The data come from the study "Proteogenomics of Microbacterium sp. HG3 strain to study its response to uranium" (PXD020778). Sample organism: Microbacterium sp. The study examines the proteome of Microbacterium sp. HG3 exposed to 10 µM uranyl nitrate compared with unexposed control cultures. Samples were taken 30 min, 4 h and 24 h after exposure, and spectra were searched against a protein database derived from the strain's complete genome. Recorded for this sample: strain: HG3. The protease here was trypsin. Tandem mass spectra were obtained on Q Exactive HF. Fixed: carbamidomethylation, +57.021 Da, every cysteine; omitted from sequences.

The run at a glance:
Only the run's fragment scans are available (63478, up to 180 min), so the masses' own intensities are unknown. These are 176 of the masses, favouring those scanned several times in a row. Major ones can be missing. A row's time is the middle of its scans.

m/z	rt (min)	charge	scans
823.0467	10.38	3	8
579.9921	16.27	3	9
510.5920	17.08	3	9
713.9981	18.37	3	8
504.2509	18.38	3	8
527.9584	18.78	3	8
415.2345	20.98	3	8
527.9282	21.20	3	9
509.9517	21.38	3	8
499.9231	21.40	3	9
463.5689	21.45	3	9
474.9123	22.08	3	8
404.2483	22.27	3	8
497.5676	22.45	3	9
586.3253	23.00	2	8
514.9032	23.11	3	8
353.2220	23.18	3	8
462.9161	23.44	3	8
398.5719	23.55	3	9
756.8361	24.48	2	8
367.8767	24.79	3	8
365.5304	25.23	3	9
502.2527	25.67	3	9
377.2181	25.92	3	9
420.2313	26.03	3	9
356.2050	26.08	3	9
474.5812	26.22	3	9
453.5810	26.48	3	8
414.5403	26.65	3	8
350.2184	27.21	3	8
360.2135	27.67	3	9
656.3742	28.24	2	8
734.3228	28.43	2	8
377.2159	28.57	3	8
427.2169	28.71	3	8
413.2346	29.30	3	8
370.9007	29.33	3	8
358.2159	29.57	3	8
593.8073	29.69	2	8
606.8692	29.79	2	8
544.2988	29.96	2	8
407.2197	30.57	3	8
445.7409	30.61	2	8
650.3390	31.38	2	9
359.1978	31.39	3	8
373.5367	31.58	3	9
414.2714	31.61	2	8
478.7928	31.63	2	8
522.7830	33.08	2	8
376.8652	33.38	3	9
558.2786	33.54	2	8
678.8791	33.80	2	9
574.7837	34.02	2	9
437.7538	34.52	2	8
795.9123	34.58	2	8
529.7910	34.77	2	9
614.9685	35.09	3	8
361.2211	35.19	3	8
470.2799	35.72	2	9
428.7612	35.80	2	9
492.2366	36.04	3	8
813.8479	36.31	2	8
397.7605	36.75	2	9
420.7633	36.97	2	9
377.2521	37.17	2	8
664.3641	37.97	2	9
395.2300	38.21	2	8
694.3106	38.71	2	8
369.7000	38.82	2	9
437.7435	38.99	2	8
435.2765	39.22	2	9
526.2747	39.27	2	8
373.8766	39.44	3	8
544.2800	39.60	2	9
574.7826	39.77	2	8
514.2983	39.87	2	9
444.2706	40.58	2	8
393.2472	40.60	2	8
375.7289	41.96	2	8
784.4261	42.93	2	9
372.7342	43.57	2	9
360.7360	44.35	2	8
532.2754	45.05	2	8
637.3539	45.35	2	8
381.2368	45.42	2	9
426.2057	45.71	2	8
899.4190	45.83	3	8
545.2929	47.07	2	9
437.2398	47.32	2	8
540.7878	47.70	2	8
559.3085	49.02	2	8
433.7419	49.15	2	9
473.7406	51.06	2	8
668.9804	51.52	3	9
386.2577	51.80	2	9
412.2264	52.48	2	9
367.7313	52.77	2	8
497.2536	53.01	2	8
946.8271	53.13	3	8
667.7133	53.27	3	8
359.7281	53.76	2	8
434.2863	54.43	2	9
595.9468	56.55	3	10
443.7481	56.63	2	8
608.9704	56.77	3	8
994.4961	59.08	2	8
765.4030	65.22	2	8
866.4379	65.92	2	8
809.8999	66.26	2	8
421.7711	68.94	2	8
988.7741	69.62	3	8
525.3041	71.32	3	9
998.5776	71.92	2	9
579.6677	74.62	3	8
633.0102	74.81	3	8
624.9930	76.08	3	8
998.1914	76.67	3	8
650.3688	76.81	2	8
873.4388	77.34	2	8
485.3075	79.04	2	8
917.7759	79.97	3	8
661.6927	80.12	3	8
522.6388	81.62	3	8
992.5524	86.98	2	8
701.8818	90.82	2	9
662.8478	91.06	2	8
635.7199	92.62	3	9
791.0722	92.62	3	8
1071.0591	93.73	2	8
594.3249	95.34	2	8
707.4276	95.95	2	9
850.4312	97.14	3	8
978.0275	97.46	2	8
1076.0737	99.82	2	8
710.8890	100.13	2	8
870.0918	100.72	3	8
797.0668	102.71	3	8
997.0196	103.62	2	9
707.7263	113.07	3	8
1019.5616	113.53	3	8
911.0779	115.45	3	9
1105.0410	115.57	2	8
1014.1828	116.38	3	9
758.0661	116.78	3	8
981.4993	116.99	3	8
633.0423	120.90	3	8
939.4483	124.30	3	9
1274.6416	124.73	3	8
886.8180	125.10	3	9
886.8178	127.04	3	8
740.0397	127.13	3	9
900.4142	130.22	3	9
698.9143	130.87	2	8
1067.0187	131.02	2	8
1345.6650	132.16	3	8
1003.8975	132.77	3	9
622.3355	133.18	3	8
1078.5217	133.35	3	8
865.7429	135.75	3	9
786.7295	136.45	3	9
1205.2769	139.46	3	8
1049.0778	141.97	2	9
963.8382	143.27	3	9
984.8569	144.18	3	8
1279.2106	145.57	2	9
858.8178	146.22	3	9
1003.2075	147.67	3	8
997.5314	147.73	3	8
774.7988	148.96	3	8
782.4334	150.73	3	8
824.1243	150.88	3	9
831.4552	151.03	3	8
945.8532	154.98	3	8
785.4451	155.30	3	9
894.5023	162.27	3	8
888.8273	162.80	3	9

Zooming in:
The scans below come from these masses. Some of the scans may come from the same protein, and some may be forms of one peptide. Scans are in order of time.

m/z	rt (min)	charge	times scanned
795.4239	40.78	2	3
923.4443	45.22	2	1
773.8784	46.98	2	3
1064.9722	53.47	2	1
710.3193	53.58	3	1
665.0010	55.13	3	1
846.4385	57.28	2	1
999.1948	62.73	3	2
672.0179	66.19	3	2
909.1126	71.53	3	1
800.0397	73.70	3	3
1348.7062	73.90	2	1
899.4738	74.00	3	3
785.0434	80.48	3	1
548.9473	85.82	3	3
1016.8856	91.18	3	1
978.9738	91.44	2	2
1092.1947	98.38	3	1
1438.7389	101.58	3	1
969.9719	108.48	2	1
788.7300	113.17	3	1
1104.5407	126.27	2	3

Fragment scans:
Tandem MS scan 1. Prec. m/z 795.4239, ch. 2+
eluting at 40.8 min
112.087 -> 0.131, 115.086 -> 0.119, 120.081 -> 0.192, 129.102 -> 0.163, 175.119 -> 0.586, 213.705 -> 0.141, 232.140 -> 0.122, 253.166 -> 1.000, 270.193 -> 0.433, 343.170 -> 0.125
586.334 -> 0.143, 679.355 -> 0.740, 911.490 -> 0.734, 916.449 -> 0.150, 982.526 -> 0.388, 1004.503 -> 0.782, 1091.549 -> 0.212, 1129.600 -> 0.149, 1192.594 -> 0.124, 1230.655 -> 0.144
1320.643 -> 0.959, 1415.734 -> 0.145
Proposed peptide: LRGATSPVEAFTQGR, 99%
Protein: Multifunctional oxoglutarate decarboxylase/oxoglutarate dehydrogenase thiamine pyrophosphate-binding subunit/dihydrolipoyllysine-residue succinyltransferase subunit (NMQ05_11185, A0ACD4B2P6, Microbacterium maritypicum)
Annotation:
175.119,y1
232.140,y2
679.355,y6
1004.503,y9
1091.549,y10
1192.594,y11
1320.643,y13
270.193,b2
586.334,b6
911.490,b9
982.526,b10
1129.600,b11
1230.655,b12
1415.734,b14
343.170,y3-NH3
253.166,b2-NH3
112.087,R-NH3 immonium
120.081,F immonium

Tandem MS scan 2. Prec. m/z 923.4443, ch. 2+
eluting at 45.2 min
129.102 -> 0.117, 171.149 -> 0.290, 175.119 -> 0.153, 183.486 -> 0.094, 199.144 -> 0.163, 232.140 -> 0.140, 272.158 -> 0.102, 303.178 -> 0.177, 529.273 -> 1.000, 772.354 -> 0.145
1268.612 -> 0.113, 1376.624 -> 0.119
Proposed peptide: TLGIEYM(ox)HIQDPEQR, 90%
Protein: Multifunctional oxoglutarate decarboxylase/oxoglutarate dehydrogenase thiamine pyrophosphate-binding subunit/dihydrolipoyllysine-residue succinyltransferase subunit (NMQ05_11185, A0ACD4B2P6, Microbacterium maritypicum)
Annotation:
175.119,y1
303.178,y2
529.273,y4
772.354,y6
272.158,b3

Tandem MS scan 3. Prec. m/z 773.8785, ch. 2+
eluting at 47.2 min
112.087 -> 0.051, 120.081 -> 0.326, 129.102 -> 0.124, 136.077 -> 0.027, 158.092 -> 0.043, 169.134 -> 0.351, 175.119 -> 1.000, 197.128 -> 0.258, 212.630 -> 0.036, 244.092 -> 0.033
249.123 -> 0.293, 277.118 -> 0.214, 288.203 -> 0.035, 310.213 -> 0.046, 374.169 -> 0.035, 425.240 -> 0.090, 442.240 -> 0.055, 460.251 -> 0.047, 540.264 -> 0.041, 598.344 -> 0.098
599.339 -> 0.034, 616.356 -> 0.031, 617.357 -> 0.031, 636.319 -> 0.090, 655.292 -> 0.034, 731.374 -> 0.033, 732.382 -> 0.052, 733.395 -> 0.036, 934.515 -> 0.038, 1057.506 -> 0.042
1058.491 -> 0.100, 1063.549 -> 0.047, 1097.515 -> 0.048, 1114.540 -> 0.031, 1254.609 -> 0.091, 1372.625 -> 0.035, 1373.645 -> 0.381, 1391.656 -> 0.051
Proposed peptide: FEPVLDDDRGIDR, 35% / FEPVIDDDRGLDR, 30% / FEPVLDDDRGLDR, 30%
The I/L forms fit the peaks equally well.
Protein: Multifunctional oxoglutarate decarboxylase/oxoglutarate dehydrogenase thiamine pyrophosphate-binding subunit/dihydrolipoyllysine-residue succinyltransferase subunit (NMQ05_11185, A0ACD4B2P6, Microbacterium maritypicum)
Annotation for the first candidate:
175.119,y1
460.251,y4
616.356,y5
731.374,y6
277.118,b2
374.169,b3
1372.625,b12
158.092,y1-NH3
442.240,y4-H2O
598.344,y5-H2O
1057.506,y9-NH3
249.123,a2
169.134,PV-CO internal
197.128,PV internal
310.213,PVL internal
425.240,PVLD internal
540.264,PVLDD internal
655.292,PVLDDD internal
112.087,R-NH3 immonium
120.081,F immonium

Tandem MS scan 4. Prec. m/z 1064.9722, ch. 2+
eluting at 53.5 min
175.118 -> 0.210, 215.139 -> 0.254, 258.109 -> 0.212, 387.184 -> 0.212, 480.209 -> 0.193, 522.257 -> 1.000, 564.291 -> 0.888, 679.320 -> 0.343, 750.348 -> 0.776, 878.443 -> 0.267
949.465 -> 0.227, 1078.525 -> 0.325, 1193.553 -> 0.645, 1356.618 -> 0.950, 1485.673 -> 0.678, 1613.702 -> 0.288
Proposed peptide: GDITEQEYDEAKADFQNR, 99%
Protein: Multifunctional oxoglutarate decarboxylase/oxoglutarate dehydrogenase thiamine pyrophosphate-binding subunit/dihydrolipoyllysine-residue succinyltransferase subunit (NMQ05_11185, A0ACD4B2P6, Microbacterium maritypicum)
Annotation:
175.118,y1
564.291,y4
679.320,y5
750.348,y6
878.443,y7
1078.525,y9
1193.553,y10
1356.618,y11
1485.673,y12
1613.702,y13
387.184,b4
215.139,IT internal
258.109,EQ internal

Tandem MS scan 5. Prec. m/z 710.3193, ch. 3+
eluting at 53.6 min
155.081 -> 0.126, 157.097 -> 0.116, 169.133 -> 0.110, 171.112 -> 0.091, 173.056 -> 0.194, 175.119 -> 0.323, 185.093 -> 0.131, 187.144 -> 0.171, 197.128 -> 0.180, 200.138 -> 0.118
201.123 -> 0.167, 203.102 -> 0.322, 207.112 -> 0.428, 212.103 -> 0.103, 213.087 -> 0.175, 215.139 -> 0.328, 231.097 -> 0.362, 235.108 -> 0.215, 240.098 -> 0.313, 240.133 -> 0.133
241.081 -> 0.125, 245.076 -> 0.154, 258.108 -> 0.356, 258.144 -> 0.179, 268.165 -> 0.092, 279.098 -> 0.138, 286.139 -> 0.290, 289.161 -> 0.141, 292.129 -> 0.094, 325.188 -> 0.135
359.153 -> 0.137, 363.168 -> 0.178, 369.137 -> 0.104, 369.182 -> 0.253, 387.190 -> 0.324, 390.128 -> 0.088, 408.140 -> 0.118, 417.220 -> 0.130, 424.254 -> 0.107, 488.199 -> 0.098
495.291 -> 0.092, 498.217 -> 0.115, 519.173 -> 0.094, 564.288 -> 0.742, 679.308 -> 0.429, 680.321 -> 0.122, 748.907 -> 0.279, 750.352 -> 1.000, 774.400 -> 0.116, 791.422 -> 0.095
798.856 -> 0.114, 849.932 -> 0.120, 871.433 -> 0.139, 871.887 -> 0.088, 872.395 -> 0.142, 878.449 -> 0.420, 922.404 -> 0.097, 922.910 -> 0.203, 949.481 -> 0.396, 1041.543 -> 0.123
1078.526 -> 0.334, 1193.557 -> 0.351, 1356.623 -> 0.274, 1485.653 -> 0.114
Same neutral mass as scan 4, in a different charge state and at about the same time. Recurring here: scan 4's y4, y5, y6, y7, y9, y10, y11 and y12.
Proposed peptide: GDITEQEYDEAKADFQNR, 99%
Protein: Multifunctional oxoglutarate decarboxylase/oxoglutarate dehydrogenase thiamine pyrophosphate-binding subunit/dihydrolipoyllysine-residue succinyltransferase subunit (NMQ05_11185, A0ACD4B2P6, Microbacterium maritypicum)
Annotation:
175.119,y1
289.161,y2
417.220,y3
564.288,y4
679.308,y5
750.352,y6
878.449,y7
949.481,y8
1078.526,y9
1193.557,y10
1356.623,y11
1485.653,y12
871.887,y14^2
922.404,y15^2
173.056,b2
286.139,b3
387.190,b4
798.856,y13-NH3^2
369.182,b4-H2O
498.217,b5-H2O
258.144,a3
187.144,IT-CO internal
197.128,IT-H2O internal
200.138,AK internal
203.102,TE-CO internal
213.087,TE-H2O internal
215.139,IT internal
231.097,TE internal
240.098,EQ-H2O internal
245.076,DE internal
258.108,EQ internal
279.098,YD internal
359.153,TEQ internal
390.128,EYD-H2O internal
408.140,EYD internal
488.199,TEQE internal
872.395,y14^2 iso1
922.910,y15^2 iso1

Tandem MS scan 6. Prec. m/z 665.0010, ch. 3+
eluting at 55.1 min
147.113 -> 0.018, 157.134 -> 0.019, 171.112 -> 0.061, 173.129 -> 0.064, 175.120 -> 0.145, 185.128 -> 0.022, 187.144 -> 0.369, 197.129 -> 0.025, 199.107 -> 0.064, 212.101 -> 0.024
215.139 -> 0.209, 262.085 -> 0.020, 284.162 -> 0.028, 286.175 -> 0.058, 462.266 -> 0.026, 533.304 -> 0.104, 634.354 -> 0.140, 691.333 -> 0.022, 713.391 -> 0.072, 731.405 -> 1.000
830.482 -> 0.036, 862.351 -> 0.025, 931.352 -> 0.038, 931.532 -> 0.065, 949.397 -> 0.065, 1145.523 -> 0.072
Proposed peptide: TLAANM(ox)DESLTVPTATSVR, 99%
Protein: Multifunctional oxoglutarate decarboxylase/oxoglutarate dehydrogenase thiamine pyrophosphate-binding subunit/dihydrolipoyllysine-residue succinyltransferase subunit (NMQ05_11185, A0ACD4B2P6, Microbacterium maritypicum)
Annotation:
175.120,y1
462.266,y4
533.304,y5
634.354,y6
731.405,y7
830.482,y8
931.532,y9
215.139,b2
286.175,b3
862.351,b8
949.397,b9
713.391,y7-H2O
197.129,b2-H2O
1145.523,b11-H2O
187.144,a2
157.134,LA-CO internal
171.112,PT-CO internal
185.128,LA internal
199.107,PT internal
262.085,NM(ox) internal

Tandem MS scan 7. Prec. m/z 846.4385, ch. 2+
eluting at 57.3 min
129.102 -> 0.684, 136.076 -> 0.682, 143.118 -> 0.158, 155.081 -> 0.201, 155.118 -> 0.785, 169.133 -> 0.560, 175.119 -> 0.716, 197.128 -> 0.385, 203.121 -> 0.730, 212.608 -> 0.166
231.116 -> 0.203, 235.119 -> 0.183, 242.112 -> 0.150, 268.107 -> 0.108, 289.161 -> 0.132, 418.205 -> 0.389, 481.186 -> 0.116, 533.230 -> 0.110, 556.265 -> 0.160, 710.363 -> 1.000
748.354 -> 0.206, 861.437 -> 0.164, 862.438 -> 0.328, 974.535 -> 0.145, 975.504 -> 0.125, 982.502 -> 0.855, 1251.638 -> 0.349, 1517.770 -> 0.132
Proposed peptide: FHRDVVIDLVCYR, 90%
Protein: Multifunctional oxoglutarate decarboxylase/oxoglutarate dehydrogenase thiamine pyrophosphate-binding subunit/dihydrolipoyllysine-residue succinyltransferase subunit (NMQ05_11185, A0ACD4B2P6, Microbacterium maritypicum)
Annotation:
175.119,y1
710.363,y5
1251.638,y10
556.265,b4
982.502,b8
1517.770,b12
481.186,y3-NH3
136.076,Y immonium

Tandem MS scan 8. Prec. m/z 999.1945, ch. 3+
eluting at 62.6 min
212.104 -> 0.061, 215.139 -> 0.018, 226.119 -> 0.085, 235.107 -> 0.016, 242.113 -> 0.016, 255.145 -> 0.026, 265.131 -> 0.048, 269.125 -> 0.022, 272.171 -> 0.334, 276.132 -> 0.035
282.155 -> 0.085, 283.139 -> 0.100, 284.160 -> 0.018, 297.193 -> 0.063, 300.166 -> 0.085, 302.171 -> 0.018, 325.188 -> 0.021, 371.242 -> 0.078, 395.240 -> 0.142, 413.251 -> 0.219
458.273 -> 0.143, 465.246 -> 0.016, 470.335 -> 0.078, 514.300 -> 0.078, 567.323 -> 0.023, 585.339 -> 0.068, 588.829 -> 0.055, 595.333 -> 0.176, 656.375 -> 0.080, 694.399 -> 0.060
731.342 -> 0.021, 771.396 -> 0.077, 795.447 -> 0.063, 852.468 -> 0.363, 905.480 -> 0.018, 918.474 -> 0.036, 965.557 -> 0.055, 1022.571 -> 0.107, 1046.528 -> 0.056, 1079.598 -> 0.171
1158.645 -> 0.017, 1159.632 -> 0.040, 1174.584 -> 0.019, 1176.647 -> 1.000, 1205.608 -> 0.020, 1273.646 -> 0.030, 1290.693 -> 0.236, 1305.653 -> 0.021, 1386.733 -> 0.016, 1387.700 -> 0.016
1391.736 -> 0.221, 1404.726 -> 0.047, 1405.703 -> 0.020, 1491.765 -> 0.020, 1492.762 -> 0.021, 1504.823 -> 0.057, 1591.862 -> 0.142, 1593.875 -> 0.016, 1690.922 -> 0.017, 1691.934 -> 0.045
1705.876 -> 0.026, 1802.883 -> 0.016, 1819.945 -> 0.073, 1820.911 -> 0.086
Proposed peptide: GNKLTAADFQGTTVSLTNPGGIGTVHSVPR, 99%
Protein: Multifunctional oxoglutarate decarboxylase/oxoglutarate dehydrogenase thiamine pyrophosphate-binding subunit/dihydrolipoyllysine-residue succinyltransferase subunit (NMQ05_11185, A0ACD4B2P6, Microbacterium maritypicum)
Annotation:
272.171,y2
371.242,y3
458.273,y4
595.333,y5
694.399,y6
795.447,y7
852.468,y8
965.557,y9
1022.571,y10
1079.598,y11
1176.647,y12
588.829,y12^2
1290.693,y13
1391.736,y14
1504.823,y15
1591.862,y16
1690.922,y17
300.166,b3
413.251,b4
514.300,b5
585.339,b6
656.375,b7
771.396,b8
918.474,b9
1046.528,b10
1305.653,b13
1404.726,b14
1491.765,b15
1705.876,b17
1819.945,b18
255.145,y2-NH3
1158.645,y12-H2O
1159.632,y12-NH3
1273.646,y13-NH3
282.155,b3-H2O
283.139,b3-NH3
395.240,b4-H2O
567.323,b6-H2O
1387.700,b14-NH3
1802.883,b18-NH3
212.104,NP internal
215.139,LT internal
269.125,NPG internal
276.132,FQ internal
284.160,SVP internal
302.171,TTV internal
325.188,PGGI internal
1492.762,b15 iso1

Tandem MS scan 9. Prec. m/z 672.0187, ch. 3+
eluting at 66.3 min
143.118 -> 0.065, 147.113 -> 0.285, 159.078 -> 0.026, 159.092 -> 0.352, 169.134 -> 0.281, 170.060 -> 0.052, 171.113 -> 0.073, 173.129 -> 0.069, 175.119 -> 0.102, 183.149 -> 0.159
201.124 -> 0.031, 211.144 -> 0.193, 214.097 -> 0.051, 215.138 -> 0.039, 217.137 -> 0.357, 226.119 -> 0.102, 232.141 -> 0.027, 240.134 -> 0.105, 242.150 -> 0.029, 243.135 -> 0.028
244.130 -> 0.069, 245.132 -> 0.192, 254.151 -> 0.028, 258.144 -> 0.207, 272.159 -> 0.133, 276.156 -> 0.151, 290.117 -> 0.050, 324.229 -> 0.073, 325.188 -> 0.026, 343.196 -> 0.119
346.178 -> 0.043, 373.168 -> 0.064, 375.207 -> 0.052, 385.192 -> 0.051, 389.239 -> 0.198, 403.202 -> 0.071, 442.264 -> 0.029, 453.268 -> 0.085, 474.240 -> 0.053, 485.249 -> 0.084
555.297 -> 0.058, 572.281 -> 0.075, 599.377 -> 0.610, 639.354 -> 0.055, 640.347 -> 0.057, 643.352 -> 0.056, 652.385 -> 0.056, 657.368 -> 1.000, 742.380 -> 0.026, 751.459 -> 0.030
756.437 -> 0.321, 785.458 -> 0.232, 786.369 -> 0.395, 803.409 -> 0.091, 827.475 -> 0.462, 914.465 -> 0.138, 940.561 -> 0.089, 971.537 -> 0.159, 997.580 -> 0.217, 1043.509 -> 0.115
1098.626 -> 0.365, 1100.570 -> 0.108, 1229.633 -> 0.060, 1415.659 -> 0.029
Proposed peptide: VNRDSVDKEWWPILEK, 99%
Protein: Multifunctional oxoglutarate decarboxylase/oxoglutarate dehydrogenase thiamine pyrophosphate-binding subunit/dihydrolipoyllysine-residue succinyltransferase subunit (NMQ05_11185, A0ACD4B2P6, Microbacterium maritypicum)
Annotation:
147.113,y1
276.156,y2
389.239,y3
599.377,y5
785.458,y6
971.537,y7
1100.570,y8
485.249,b4
572.281,b5
786.369,b7
914.465,b8
1043.509,b9
1415.659,b11
258.144,y2-H2O
324.229,PIL internal
343.196,VDK internal
453.268,PILE internal
159.092,W immonium
Likely also present: IMTGLAVPTNIGR [z=2] - y1 175.119, y2 232.141, b2 245.132, b3 346.178, b4 403.202, y6 657.368, y7 756.437, y8 827.475, y9 940.561, y10 997.580, y11 1098.626

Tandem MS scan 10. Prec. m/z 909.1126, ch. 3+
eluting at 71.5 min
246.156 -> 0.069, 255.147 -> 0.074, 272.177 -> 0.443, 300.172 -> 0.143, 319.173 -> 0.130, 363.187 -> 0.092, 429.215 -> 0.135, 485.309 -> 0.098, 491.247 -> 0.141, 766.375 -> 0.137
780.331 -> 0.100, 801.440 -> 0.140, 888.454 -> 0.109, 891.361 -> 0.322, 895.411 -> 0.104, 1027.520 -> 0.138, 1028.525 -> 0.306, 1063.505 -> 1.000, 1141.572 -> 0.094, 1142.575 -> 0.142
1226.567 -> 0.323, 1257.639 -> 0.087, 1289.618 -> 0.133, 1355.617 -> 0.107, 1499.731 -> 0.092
Proposed peptide: LMKGQGCIIGAGALEYPAEFQGASEK, 90%
Protein: Multifunctional oxoglutarate decarboxylase/oxoglutarate dehydrogenase thiamine pyrophosphate-binding subunit/dihydrolipoyllysine-residue succinyltransferase subunit (NMQ05_11185, A0ACD4B2P6, Microbacterium maritypicum)
Annotation:
363.187,y3
491.247,y5
766.375,y7
895.411,y8
1063.505,y10
1226.567,y11
1355.617,y12
888.454,b8
1257.639,b13

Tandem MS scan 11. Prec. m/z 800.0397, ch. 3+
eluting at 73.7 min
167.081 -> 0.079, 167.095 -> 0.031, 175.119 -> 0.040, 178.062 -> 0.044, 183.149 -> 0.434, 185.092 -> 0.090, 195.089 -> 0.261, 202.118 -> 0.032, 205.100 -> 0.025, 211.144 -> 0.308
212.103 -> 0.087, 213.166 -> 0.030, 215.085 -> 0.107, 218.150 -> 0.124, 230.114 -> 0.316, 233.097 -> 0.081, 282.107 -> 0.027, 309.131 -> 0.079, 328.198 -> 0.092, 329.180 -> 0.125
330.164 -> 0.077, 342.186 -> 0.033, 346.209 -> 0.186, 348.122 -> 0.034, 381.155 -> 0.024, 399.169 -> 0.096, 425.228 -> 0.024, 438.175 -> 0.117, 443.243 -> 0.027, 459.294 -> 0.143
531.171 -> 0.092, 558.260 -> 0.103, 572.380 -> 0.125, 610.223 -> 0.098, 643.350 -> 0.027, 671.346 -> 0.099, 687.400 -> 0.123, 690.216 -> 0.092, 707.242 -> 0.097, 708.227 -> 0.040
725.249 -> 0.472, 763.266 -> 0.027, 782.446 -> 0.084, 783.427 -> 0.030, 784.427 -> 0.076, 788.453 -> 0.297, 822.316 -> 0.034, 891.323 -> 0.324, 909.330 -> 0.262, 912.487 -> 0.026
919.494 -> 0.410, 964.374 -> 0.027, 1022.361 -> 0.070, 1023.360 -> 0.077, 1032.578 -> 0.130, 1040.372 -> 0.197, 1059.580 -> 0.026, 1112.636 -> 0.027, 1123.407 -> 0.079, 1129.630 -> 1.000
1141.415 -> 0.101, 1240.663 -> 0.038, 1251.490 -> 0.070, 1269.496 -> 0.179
Proposed peptide: GHNEGDDPSMTQPLMTDLIQAK, 99%
Protein: Multifunctional oxoglutarate decarboxylase/oxoglutarate dehydrogenase thiamine pyrophosphate-binding subunit/dihydrolipoyllysine-residue succinyltransferase subunit (NMQ05_11185, A0ACD4B2P6, Microbacterium maritypicum)
Annotation:
218.150,y2
346.209,y3
459.294,y4
572.380,y5
687.400,y6
788.453,y7
919.494,y8
1032.578,y9
1129.630,y10
195.089,b2
309.131,b3
438.175,b4
610.223,b6
725.249,b7
909.330,b9
1040.372,b10
1141.415,b11
1269.496,b12
328.198,y3-H2O
329.180,y3-NH3
1240.663,y11-NH3
707.242,b7-H2O
708.227,b7-NH3
891.323,b9-H2O
1022.361,b10-H2O
1023.360,b10-NH3
1123.407,b11-H2O
167.095,a2
167.081,PS-H2O internal
183.149,PL-CO internal
185.092,PS internal
202.118,TQ-CO internal
205.100,MT-CO internal
211.144,PL internal
212.103,TQ-H2O internal
215.085,MT-H2O internal
230.114,TQ internal
233.097,MT internal
330.164,TDL internal
342.186,PLM internal
348.122,MTD internal
381.155,HNE internal
558.260,PLMTD internal
671.346,PLMTDL internal

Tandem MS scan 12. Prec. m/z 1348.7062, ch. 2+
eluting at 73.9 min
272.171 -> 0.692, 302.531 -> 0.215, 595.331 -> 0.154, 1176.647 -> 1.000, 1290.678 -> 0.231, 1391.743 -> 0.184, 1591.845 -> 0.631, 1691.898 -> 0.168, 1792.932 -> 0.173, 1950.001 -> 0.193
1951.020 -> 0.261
Relative to scan 8, this peptide measures about 299.16 Da lighter. Shared peaks include scan 8's y2, y5, y12, y13, y14 and y16.
Proposed peptide: LTAADFQGTTVSLTNPGGIGTVHSVPR, 60%
Protein: Multifunctional oxoglutarate decarboxylase/oxoglutarate dehydrogenase thiamine pyrophosphate-binding subunit/dihydrolipoyllysine-residue succinyltransferase subunit (NMQ05_11185, A0ACD4B2P6, Microbacterium maritypicum), if the peptide is right
Annotation:
272.171,y2
595.331,y5
1176.647,y12
1290.678,y13
1391.743,y14
1591.845,y16

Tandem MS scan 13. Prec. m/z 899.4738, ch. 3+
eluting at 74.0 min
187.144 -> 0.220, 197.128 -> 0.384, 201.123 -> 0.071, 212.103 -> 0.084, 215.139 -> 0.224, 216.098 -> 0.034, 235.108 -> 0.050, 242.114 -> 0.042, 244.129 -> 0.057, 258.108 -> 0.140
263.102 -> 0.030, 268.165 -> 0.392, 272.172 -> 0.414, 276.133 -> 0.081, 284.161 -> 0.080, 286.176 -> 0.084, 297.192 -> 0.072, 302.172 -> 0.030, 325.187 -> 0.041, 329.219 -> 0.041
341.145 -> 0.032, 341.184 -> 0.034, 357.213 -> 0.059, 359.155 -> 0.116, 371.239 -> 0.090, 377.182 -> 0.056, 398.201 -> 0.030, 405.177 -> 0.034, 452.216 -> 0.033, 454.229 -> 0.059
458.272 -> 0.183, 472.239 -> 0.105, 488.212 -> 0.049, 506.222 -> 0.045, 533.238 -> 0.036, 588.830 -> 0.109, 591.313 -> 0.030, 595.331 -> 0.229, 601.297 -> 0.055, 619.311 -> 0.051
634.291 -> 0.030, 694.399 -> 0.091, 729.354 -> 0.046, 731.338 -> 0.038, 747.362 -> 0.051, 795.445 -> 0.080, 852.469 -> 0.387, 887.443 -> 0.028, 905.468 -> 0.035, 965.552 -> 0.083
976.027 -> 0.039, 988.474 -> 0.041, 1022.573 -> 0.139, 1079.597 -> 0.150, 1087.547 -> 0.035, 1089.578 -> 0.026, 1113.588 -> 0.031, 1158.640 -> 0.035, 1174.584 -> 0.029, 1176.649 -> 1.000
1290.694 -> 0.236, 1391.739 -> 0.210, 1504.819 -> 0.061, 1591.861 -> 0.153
Against scan 8, this peptide measures about 299.16 Da lighter. Shared peaks include that scan's y10, y11, y12, y12^2, y13, y14, y15 and y16. Moved by the same mass: that scan's b5 to 215.139 (b2 here), b6 to 286.176 (b3 here), b7 to 357.213 (b4 here), b8 to 472.239 (b5 here), b9 to 619.311 (b6 here).
Proposed peptide: LTAADFQGTTVSLTNPGGIGTVHSVPR, 99%
Protein: Multifunctional oxoglutarate decarboxylase/oxoglutarate dehydrogenase thiamine pyrophosphate-binding subunit/dihydrolipoyllysine-residue succinyltransferase subunit (NMQ05_11185, A0ACD4B2P6, Microbacterium maritypicum)
Annotation:
272.172,y2
371.239,y3
458.272,y4
595.331,y5
694.399,y6
795.445,y7
852.469,y8
965.552,y9
1022.573,y10
1079.597,y11
1176.649,y12
588.830,y12^2
1290.694,y13
1391.739,y14
1504.819,y15
1591.861,y16
215.139,b2
286.176,b3
357.213,b4
472.239,b5
619.311,b6
747.362,b7
1158.640,y12-H2O
197.128,b2-H2O
268.165,b3-H2O
454.229,b5-H2O
601.297,b6-H2O
729.354,b7-H2O
988.474,b10-H2O
1087.547,b11-H2O
1174.584,b12-H2O
187.144,a2
329.219,a4
591.313,a6
201.123,TV internal
212.103,NP internal
216.098,TN internal
235.108,DF-CO internal
244.129,TAA internal
258.108,AAD internal
263.102,DF internal
276.133,FQ internal
284.161,SVP internal
302.172,TTV internal
325.187,PGGI internal
359.155,TAAD internal
405.177,AADF internal

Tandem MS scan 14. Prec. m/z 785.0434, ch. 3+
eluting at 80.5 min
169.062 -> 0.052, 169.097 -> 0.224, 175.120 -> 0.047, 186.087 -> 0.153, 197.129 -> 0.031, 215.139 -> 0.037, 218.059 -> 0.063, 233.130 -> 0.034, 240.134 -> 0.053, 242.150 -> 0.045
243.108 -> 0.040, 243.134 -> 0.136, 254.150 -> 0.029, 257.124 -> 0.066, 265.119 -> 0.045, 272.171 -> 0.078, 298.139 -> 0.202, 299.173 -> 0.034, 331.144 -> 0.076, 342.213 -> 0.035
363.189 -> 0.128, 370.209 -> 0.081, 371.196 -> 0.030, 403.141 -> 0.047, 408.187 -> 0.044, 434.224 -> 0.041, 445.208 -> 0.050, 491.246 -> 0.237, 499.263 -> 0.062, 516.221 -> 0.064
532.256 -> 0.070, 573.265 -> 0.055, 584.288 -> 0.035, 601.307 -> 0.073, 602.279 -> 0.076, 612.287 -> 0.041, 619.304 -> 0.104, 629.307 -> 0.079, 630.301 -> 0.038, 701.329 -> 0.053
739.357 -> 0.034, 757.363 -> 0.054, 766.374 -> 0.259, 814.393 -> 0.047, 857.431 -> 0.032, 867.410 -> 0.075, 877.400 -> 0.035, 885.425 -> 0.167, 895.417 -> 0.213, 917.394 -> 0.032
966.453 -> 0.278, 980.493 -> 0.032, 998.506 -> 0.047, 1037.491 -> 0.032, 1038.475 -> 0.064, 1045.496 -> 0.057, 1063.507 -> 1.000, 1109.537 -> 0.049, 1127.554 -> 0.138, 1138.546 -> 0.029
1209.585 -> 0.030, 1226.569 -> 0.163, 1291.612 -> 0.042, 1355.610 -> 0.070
Compared with scan 10, the neutral mass is about 372.21 Da lighter. Recurring here: scan 10's y3, y5, y7, y8, y10, y11 and y12. Moved by the same mass: that scan's b13 to 885.425 (b10 here).
Proposed peptide: GQGCIIGAGALEYPAEFQGASEK, 99%
Protein: Multifunctional oxoglutarate decarboxylase/oxoglutarate dehydrogenase thiamine pyrophosphate-binding subunit/dihydrolipoyllysine-residue succinyltransferase subunit (NMQ05_11185, A0ACD4B2P6, Microbacterium maritypicum)
Annotation:
363.189,y3
434.224,y4
491.246,y5
619.304,y6
766.374,y7
895.417,y8
966.453,y9
1063.507,y10
532.256,y10^2
1226.569,y11
1355.610,y12
186.087,b2
243.108,b3
403.141,b4
516.221,b5
629.307,b6
757.363,b8
814.393,b9
885.425,b10
998.506,b11
1127.554,b12
602.279,y6-NH3
877.400,y8-H2O
1045.496,y10-H2O
169.062,b2-NH3
612.287,b6-NH3
739.357,b8-H2O
867.410,b10-H2O
980.493,b11-H2O
1109.537,b12-H2O
857.431,a10
169.097,PA internal
215.139,LE-CO internal
218.059,GC internal
242.150,IGA internal
243.134,LE internal
257.124,QGA internal
298.139,PAE internal
299.173,IGAG internal
331.144,GCI internal
371.196,GALE internal
445.208,PAEF internal
573.265,PAEFQ internal

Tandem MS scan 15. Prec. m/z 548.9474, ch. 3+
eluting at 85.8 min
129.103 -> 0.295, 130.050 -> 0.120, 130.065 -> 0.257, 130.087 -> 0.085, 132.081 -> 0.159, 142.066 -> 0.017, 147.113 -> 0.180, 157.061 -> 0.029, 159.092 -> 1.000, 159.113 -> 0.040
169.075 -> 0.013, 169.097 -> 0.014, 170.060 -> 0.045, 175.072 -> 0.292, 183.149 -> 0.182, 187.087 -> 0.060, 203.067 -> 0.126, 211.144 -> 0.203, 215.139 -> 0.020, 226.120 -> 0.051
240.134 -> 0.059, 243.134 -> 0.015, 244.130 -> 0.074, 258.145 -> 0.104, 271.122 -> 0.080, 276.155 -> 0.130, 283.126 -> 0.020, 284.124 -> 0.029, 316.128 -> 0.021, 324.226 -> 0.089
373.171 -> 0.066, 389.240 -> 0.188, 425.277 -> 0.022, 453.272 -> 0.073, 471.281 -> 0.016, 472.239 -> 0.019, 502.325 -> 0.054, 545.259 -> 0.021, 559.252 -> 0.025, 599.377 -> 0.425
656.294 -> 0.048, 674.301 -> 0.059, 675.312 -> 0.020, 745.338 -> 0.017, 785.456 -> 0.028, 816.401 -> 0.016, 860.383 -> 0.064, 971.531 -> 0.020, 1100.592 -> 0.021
Compared with scan 9, the neutral mass is about 369.21 Da lighter. Recurring here: that scan's y1, y2, y3, y5, y6 and y7. Shifted by that mass: scan 9's b5 to 203.067 (b2 here), b8 to 545.259 (b5 here), b9 to 674.301 (b6 here).
Proposed peptide: DSVDKEWWPILEK, 99%
Protein: Multifunctional oxoglutarate decarboxylase/oxoglutarate dehydrogenase thiamine pyrophosphate-binding subunit/dihydrolipoyllysine-residue succinyltransferase subunit (NMQ05_11185, A0ACD4B2P6, Microbacterium maritypicum)
Annotation:
147.113,y1
276.155,y2
389.240,y3
502.325,y4
599.377,y5
785.456,y6
971.531,y7
203.067,b2
545.259,b5
674.301,b6
860.383,b7
129.103,y1-H2O
130.087,y1-NH3
258.145,y2-H2O
284.124,b3-H2O
656.294,b6-H2O
175.072,a2
183.149,PI-CO internal
211.144,PI internal
215.139,LE-CO internal
243.134,LE internal
244.130,DK internal
316.128,EW internal
324.226,PIL internal
373.171,DKE internal
453.272,PILE internal
472.239,VDKE internal
559.252,DKEW internal
159.092,W immonium

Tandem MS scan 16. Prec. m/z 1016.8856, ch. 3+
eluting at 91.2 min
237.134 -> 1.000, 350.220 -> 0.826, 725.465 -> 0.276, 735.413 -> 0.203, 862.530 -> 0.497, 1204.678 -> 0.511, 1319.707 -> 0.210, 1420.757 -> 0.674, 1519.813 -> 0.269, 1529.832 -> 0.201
Proposed peptide: VHLTNVAGPGEIDLLVTDGAVDHPALVGLR, 90%
Annotation:
725.465,y7
862.530,y8
1204.678,y12
1319.707,y13
1420.757,y14
1519.813,y15
237.134,b2
350.220,b3
735.413,b7
1529.832,b15

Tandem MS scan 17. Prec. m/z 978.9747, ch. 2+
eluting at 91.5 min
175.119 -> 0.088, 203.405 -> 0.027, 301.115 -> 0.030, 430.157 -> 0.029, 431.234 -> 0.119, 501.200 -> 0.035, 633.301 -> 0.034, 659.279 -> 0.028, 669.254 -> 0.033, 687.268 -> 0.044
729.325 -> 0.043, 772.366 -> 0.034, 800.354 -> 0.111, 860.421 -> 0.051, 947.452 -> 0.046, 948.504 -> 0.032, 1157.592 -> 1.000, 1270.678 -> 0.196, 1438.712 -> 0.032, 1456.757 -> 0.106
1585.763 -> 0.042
Proposed peptide: AN(deam)GQEWLPLSNLSDAQGR, 75% / ANGQ(deam)EWLPLSNLSDAQGR, 10%
These differ only in where the modification sits.
Protein: Multifunctional oxoglutarate decarboxylase/oxoglutarate dehydrogenase thiamine pyrophosphate-binding subunit/dihydrolipoyllysine-residue succinyltransferase subunit (NMQ05_11185, A0ACD4B2P6, Microbacterium maritypicum)
Annotation for the first candidate:
175.119,y1
431.234,y4
633.301,y6
860.421,y8
947.452,y9
1157.592,y11
1270.678,y12
1456.757,y13
501.200,b5
687.268,b6
800.354,b7
669.254,b6-H2O
659.279,a6
772.366,a7
301.115,N(deam)GQ internal
430.157,N(deam)GQE internal

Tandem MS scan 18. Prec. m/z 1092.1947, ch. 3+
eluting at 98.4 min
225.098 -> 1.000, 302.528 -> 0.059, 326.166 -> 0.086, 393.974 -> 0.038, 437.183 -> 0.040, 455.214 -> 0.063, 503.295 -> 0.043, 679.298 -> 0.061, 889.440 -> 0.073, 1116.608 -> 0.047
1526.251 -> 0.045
Proposed peptide: SHPDLEIESHGLTFWDLDREFVTGGFGGR, 60%
Protein: Multifunctional oxoglutarate decarboxylase/oxoglutarate dehydrogenase thiamine pyrophosphate-binding subunit/dihydrolipoyllysine-residue succinyltransferase subunit (NMQ05_11185, A0ACD4B2P6, Microbacterium maritypicum), if the peptide is right
Annotation:
326.166,y7^2
225.098,b2
437.183,b4
679.298,b6
455.214,PDLE internal

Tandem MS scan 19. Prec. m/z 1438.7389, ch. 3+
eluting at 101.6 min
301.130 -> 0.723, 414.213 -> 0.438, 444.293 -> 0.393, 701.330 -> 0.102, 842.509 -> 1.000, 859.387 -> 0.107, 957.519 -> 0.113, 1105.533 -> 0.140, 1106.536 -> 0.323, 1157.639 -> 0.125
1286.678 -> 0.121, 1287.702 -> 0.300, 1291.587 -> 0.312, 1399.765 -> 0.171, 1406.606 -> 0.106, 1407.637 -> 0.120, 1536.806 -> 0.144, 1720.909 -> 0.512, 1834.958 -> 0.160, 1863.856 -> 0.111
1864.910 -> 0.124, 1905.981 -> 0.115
Proposed peptide: YHLGTEGTFVADN(deam)KSELPVYLAANPSHLETVDGVLEGIVR with an M+2 precursor, 60% / YHLGTEGTFVADNKSELPVYLAANPSHLETVDGVLEGIVR with an M+3 precursor, 25%
A deamidated peptide is hard to tell from a heavier isotope of the unmodified one.
Protein: a variant or close relative of Multifunctional oxoglutarate decarboxylase/oxoglutarate dehydrogenase thiamine pyrophosphate-binding subunit/dihydrolipoyllysine-residue succinyltransferase subunit (NMQ05_11185, A0ACD4B2P6, Microbacterium maritypicum)
Annotation for the first candidate:
444.293,y4
842.509,y8
957.519,y9
1157.639,y11
1286.678,y12
1399.765,y13
1536.806,y14
1720.909,y16
1834.958,y17
1905.981,y18
301.130,b2
414.213,b3
701.330,b6
859.387,b8
1105.533,b10
1291.587,b12
1406.606,b13
1863.856,b17
1106.536,b10 iso1

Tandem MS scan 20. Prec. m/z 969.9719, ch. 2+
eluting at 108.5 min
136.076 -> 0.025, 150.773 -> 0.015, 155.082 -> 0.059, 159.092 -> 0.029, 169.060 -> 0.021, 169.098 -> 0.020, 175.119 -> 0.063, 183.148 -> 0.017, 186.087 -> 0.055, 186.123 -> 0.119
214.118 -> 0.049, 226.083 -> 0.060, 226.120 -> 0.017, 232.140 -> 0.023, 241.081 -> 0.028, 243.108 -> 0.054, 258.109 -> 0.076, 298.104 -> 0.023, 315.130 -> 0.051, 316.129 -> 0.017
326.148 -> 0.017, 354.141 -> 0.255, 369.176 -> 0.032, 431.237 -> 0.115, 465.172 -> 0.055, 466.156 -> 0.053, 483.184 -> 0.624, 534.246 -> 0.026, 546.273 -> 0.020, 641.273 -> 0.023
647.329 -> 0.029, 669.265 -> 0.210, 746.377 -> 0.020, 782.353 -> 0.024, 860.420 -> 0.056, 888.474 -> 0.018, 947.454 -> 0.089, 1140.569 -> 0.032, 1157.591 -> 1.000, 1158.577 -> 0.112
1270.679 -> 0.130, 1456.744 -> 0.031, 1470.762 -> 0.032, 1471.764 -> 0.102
Proposed peptide: ANGQ(-nh3)EWLPLSNLSDAQGR, 60% / AN(-nh3)GQEWLPLSNLSDAQGR, 15%
These differ only in where the modification sits.
Protein: Multifunctional oxoglutarate decarboxylase/oxoglutarate dehydrogenase thiamine pyrophosphate-binding subunit/dihydrolipoyllysine-residue succinyltransferase subunit (NMQ05_11185, A0ACD4B2P6, Microbacterium maritypicum), if the peptide is right
Annotation for the first candidate:
175.119,y1
232.140,y2
431.237,y4
746.377,y7
860.420,y8
947.454,y9
1157.591,y11
1270.679,y12
1456.744,y13
186.087,b2
243.108,b3
354.141,b4
483.184,b5
669.265,b6
782.353,b7
1140.569,y11-NH3
169.060,b2-NH3
226.083,b3-NH3
465.172,b5-H2O
466.156,b5-NH3
326.148,a4
241.081,Q(-nh3)E internal
298.104,GQ(-nh3)E internal
315.130,DAQ internal
316.129,EW internal
159.092,W immonium

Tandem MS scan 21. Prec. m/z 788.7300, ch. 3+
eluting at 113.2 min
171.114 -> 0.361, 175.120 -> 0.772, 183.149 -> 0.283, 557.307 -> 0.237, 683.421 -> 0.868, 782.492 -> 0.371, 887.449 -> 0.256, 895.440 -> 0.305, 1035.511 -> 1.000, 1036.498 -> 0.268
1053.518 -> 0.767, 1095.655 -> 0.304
Proposed peptide: RADTLTFTEYLSAYEDLVTR, 90%
Protein: Multifunctional oxoglutarate decarboxylase/oxoglutarate dehydrogenase thiamine pyrophosphate-binding subunit/dihydrolipoyllysine-residue succinyltransferase subunit (NMQ05_11185, A0ACD4B2P6, Microbacterium maritypicum)
Annotation:
175.120,y1
895.440,y7
1053.518,y9
557.307,b5
1035.511,b9
1036.498,y9-NH3

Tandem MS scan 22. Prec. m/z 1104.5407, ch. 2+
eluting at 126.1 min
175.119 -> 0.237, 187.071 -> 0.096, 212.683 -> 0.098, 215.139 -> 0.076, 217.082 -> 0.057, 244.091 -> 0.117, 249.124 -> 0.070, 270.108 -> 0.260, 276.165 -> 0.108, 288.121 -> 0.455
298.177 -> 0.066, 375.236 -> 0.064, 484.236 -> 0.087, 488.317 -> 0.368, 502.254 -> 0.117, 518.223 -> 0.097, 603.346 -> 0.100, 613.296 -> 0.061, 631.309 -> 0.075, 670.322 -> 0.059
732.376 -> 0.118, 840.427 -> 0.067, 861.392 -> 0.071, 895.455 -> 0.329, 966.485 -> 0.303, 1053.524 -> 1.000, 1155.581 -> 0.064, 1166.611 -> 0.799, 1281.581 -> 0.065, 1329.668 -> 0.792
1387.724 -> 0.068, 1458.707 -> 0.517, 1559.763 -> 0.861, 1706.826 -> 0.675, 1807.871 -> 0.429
Compared with scan 21, this peptide measures about 156.10 Da lighter. The peaks in common include that scan's y1, y7 and y9.
Proposed peptide: ADTLTFTEYLSAYEDLVTR, 99%
Protein: Multifunctional oxoglutarate decarboxylase/oxoglutarate dehydrogenase thiamine pyrophosphate-binding subunit/dihydrolipoyllysine-residue succinyltransferase subunit (NMQ05_11185, A0ACD4B2P6, Microbacterium maritypicum)
Annotation:
175.119,y1
276.165,y2
375.236,y3
488.317,y4
603.346,y5
732.376,y6
895.455,y7
966.485,y8
1053.524,y9
1166.611,y10
1329.668,y11
1458.707,y12
1559.763,y13
1706.826,y14
1807.871,y15
187.071,b2
288.121,b3
502.254,b5
270.108,b3-H2O
484.236,b5-H2O
631.309,b6-H2O
861.392,b8-H2O
215.139,TL internal
217.082,DT internal
249.124,TF internal
Likely also present: DAGVTVIAYDRLIENTEAVDYYVAFDNFK [z=3] - b3 244.091, y5 670.322, y7 840.427, y10 1281.581

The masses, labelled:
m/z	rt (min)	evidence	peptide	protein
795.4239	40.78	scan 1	LRGATSPVEAFTQGR	Multifunctional oxoglutarate decarboxylase/oxoglutarate dehydrogenase thiamine pyrophosphate-binding subunit/dihydrolipoyllysine-residue succinyltransferase subunit (A0ACD4B2P6)
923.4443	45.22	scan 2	TLGIEYM(ox)HIQDPEQR	Multifunctional oxoglutarate decarboxylase/oxoglutarate dehydrogenase thiamine pyrophosphate-binding subunit/dihydrolipoyllysine-residue succinyltransferase subunit (A0ACD4B2P6)
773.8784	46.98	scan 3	FEPVLDDDRGIDR (I or L uncertain)	Multifunctional oxoglutarate decarboxylase/oxoglutarate dehydrogenase thiamine pyrophosphate-binding subunit/dihydrolipoyllysine-residue succinyltransferase subunit (A0ACD4B2P6)
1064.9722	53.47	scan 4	GDITEQEYDEAKADFQNR	Multifunctional oxoglutarate decarboxylase/oxoglutarate dehydrogenase thiamine pyrophosphate-binding subunit/dihydrolipoyllysine-residue succinyltransferase subunit (A0ACD4B2P6)
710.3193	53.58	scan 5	GDITEQEYDEAKADFQNR	Multifunctional oxoglutarate decarboxylase/oxoglutarate dehydrogenase thiamine pyrophosphate-binding subunit/dihydrolipoyllysine-residue succinyltransferase subunit (A0ACD4B2P6)
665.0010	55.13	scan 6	TLAANM(ox)DESLTVPTATSVR	Multifunctional oxoglutarate decarboxylase/oxoglutarate dehydrogenase thiamine pyrophosphate-binding subunit/dihydrolipoyllysine-residue succinyltransferase subunit (A0ACD4B2P6)
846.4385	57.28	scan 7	FHRDVVIDLVCYR	Multifunctional oxoglutarate decarboxylase/oxoglutarate dehydrogenase thiamine pyrophosphate-binding subunit/dihydrolipoyllysine-residue succinyltransferase subunit (A0ACD4B2P6)
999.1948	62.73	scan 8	GNKLTAADFQGTTVSLTNPGGIGTVHSVPR	Multifunctional oxoglutarate decarboxylase/oxoglutarate dehydrogenase thiamine pyrophosphate-binding subunit/dihydrolipoyllysine-residue succinyltransferase subunit (A0ACD4B2P6)
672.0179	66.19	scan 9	VNRDSVDKEWWPILEK	Multifunctional oxoglutarate decarboxylase/oxoglutarate dehydrogenase thiamine pyrophosphate-binding subunit/dihydrolipoyllysine-residue succinyltransferase subunit (A0ACD4B2P6)
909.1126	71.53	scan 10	LMKGQGCIIGAGALEYPAEFQGASEK	Multifunctional oxoglutarate decarboxylase/oxoglutarate dehydrogenase thiamine pyrophosphate-binding subunit/dihydrolipoyllysine-residue succinyltransferase subunit (A0ACD4B2P6)
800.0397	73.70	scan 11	GHNEGDDPSMTQPLMTDLIQAK	Multifunctional oxoglutarate decarboxylase/oxoglutarate dehydrogenase thiamine pyrophosphate-binding subunit/dihydrolipoyllysine-residue succinyltransferase subunit (A0ACD4B2P6)
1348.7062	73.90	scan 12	LTAADFQGTTVSLTNPGGIGTVHSVPR (uncertain)	Multifunctional oxoglutarate decarboxylase/oxoglutarate dehydrogenase thiamine pyrophosphate-binding subunit/dihydrolipoyllysine-residue succinyltransferase subunit (A0ACD4B2P6), if the peptide is right
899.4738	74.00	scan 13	LTAADFQGTTVSLTNPGGIGTVHSVPR	Multifunctional oxoglutarate decarboxylase/oxoglutarate dehydrogenase thiamine pyrophosphate-binding subunit/dihydrolipoyllysine-residue succinyltransferase subunit (A0ACD4B2P6)
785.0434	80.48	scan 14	GQGCIIGAGALEYPAEFQGASEK	Multifunctional oxoglutarate decarboxylase/oxoglutarate dehydrogenase thiamine pyrophosphate-binding subunit/dihydrolipoyllysine-residue succinyltransferase subunit (A0ACD4B2P6)
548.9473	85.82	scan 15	DSVDKEWWPILEK	Multifunctional oxoglutarate decarboxylase/oxoglutarate dehydrogenase thiamine pyrophosphate-binding subunit/dihydrolipoyllysine-residue succinyltransferase subunit (A0ACD4B2P6)
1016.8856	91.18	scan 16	VHLTNVAGPGEIDLLVTDGAVDHPALVGLR	-
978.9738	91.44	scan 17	AN(deam)GQEWLPLSNLSDAQGR (site uncertain)	Multifunctional oxoglutarate decarboxylase/oxoglutarate dehydrogenase thiamine pyrophosphate-binding subunit/dihydrolipoyllysine-residue succinyltransferase subunit (A0ACD4B2P6)
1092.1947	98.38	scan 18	SHPDLEIESHGLTFWDLDREFVTGGFGGR (uncertain)	Multifunctional oxoglutarate decarboxylase/oxoglutarate dehydrogenase thiamine pyrophosphate-binding subunit/dihydrolipoyllysine-residue succinyltransferase subunit (A0ACD4B2P6), if the peptide is right
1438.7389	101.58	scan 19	YHLGTEGTFVADN(deam)KSELPVYLAANPSHLETVDGVLEGIVR with an M+2 precursor (uncertain)	a variant or close relative of Multifunctional oxoglutarate decarboxylase/oxoglutarate dehydrogenase thiamine pyrophosphate-binding subunit/dihydrolipoyllysine-residue succinyltransferase subunit (A0ACD4B2P6)
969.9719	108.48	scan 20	ANGQ(-nh3)EWLPLSNLSDAQGR (uncertain)	Multifunctional oxoglutarate decarboxylase/oxoglutarate dehydrogenase thiamine pyrophosphate-binding subunit/dihydrolipoyllysine-residue succinyltransferase subunit (A0ACD4B2P6), if the peptide is right
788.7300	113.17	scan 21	RADTLTFTEYLSAYEDLVTR	Multifunctional oxoglutarate decarboxylase/oxoglutarate dehydrogenase thiamine pyrophosphate-binding subunit/dihydrolipoyllysine-residue succinyltransferase subunit (A0ACD4B2P6)
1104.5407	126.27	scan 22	ADTLTFTEYLSAYEDLVTR	Multifunctional oxoglutarate decarboxylase/oxoglutarate dehydrogenase thiamine pyrophosphate-binding subunit/dihydrolipoyllysine-residue succinyltransferase subunit (A0ACD4B2P6)

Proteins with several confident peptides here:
- Scans 1, 2, 3, 4, 5, 6, 7, 8, 9, 10, 11, 13, 14, 15, 17, 19, 21 and 22: 17 peptides of Multifunctional oxoglutarate decarboxylase/oxoglutarate dehydrogenase thiamine pyrophosphate-binding subunit/dihydrolipoyllysine-residue succinyltransferase subunit (NMQ05_11185, A0ACD4B2P6, Microbacterium maritypicum) or of its close relatives. Scans 12, 18 and 20 may belong here too.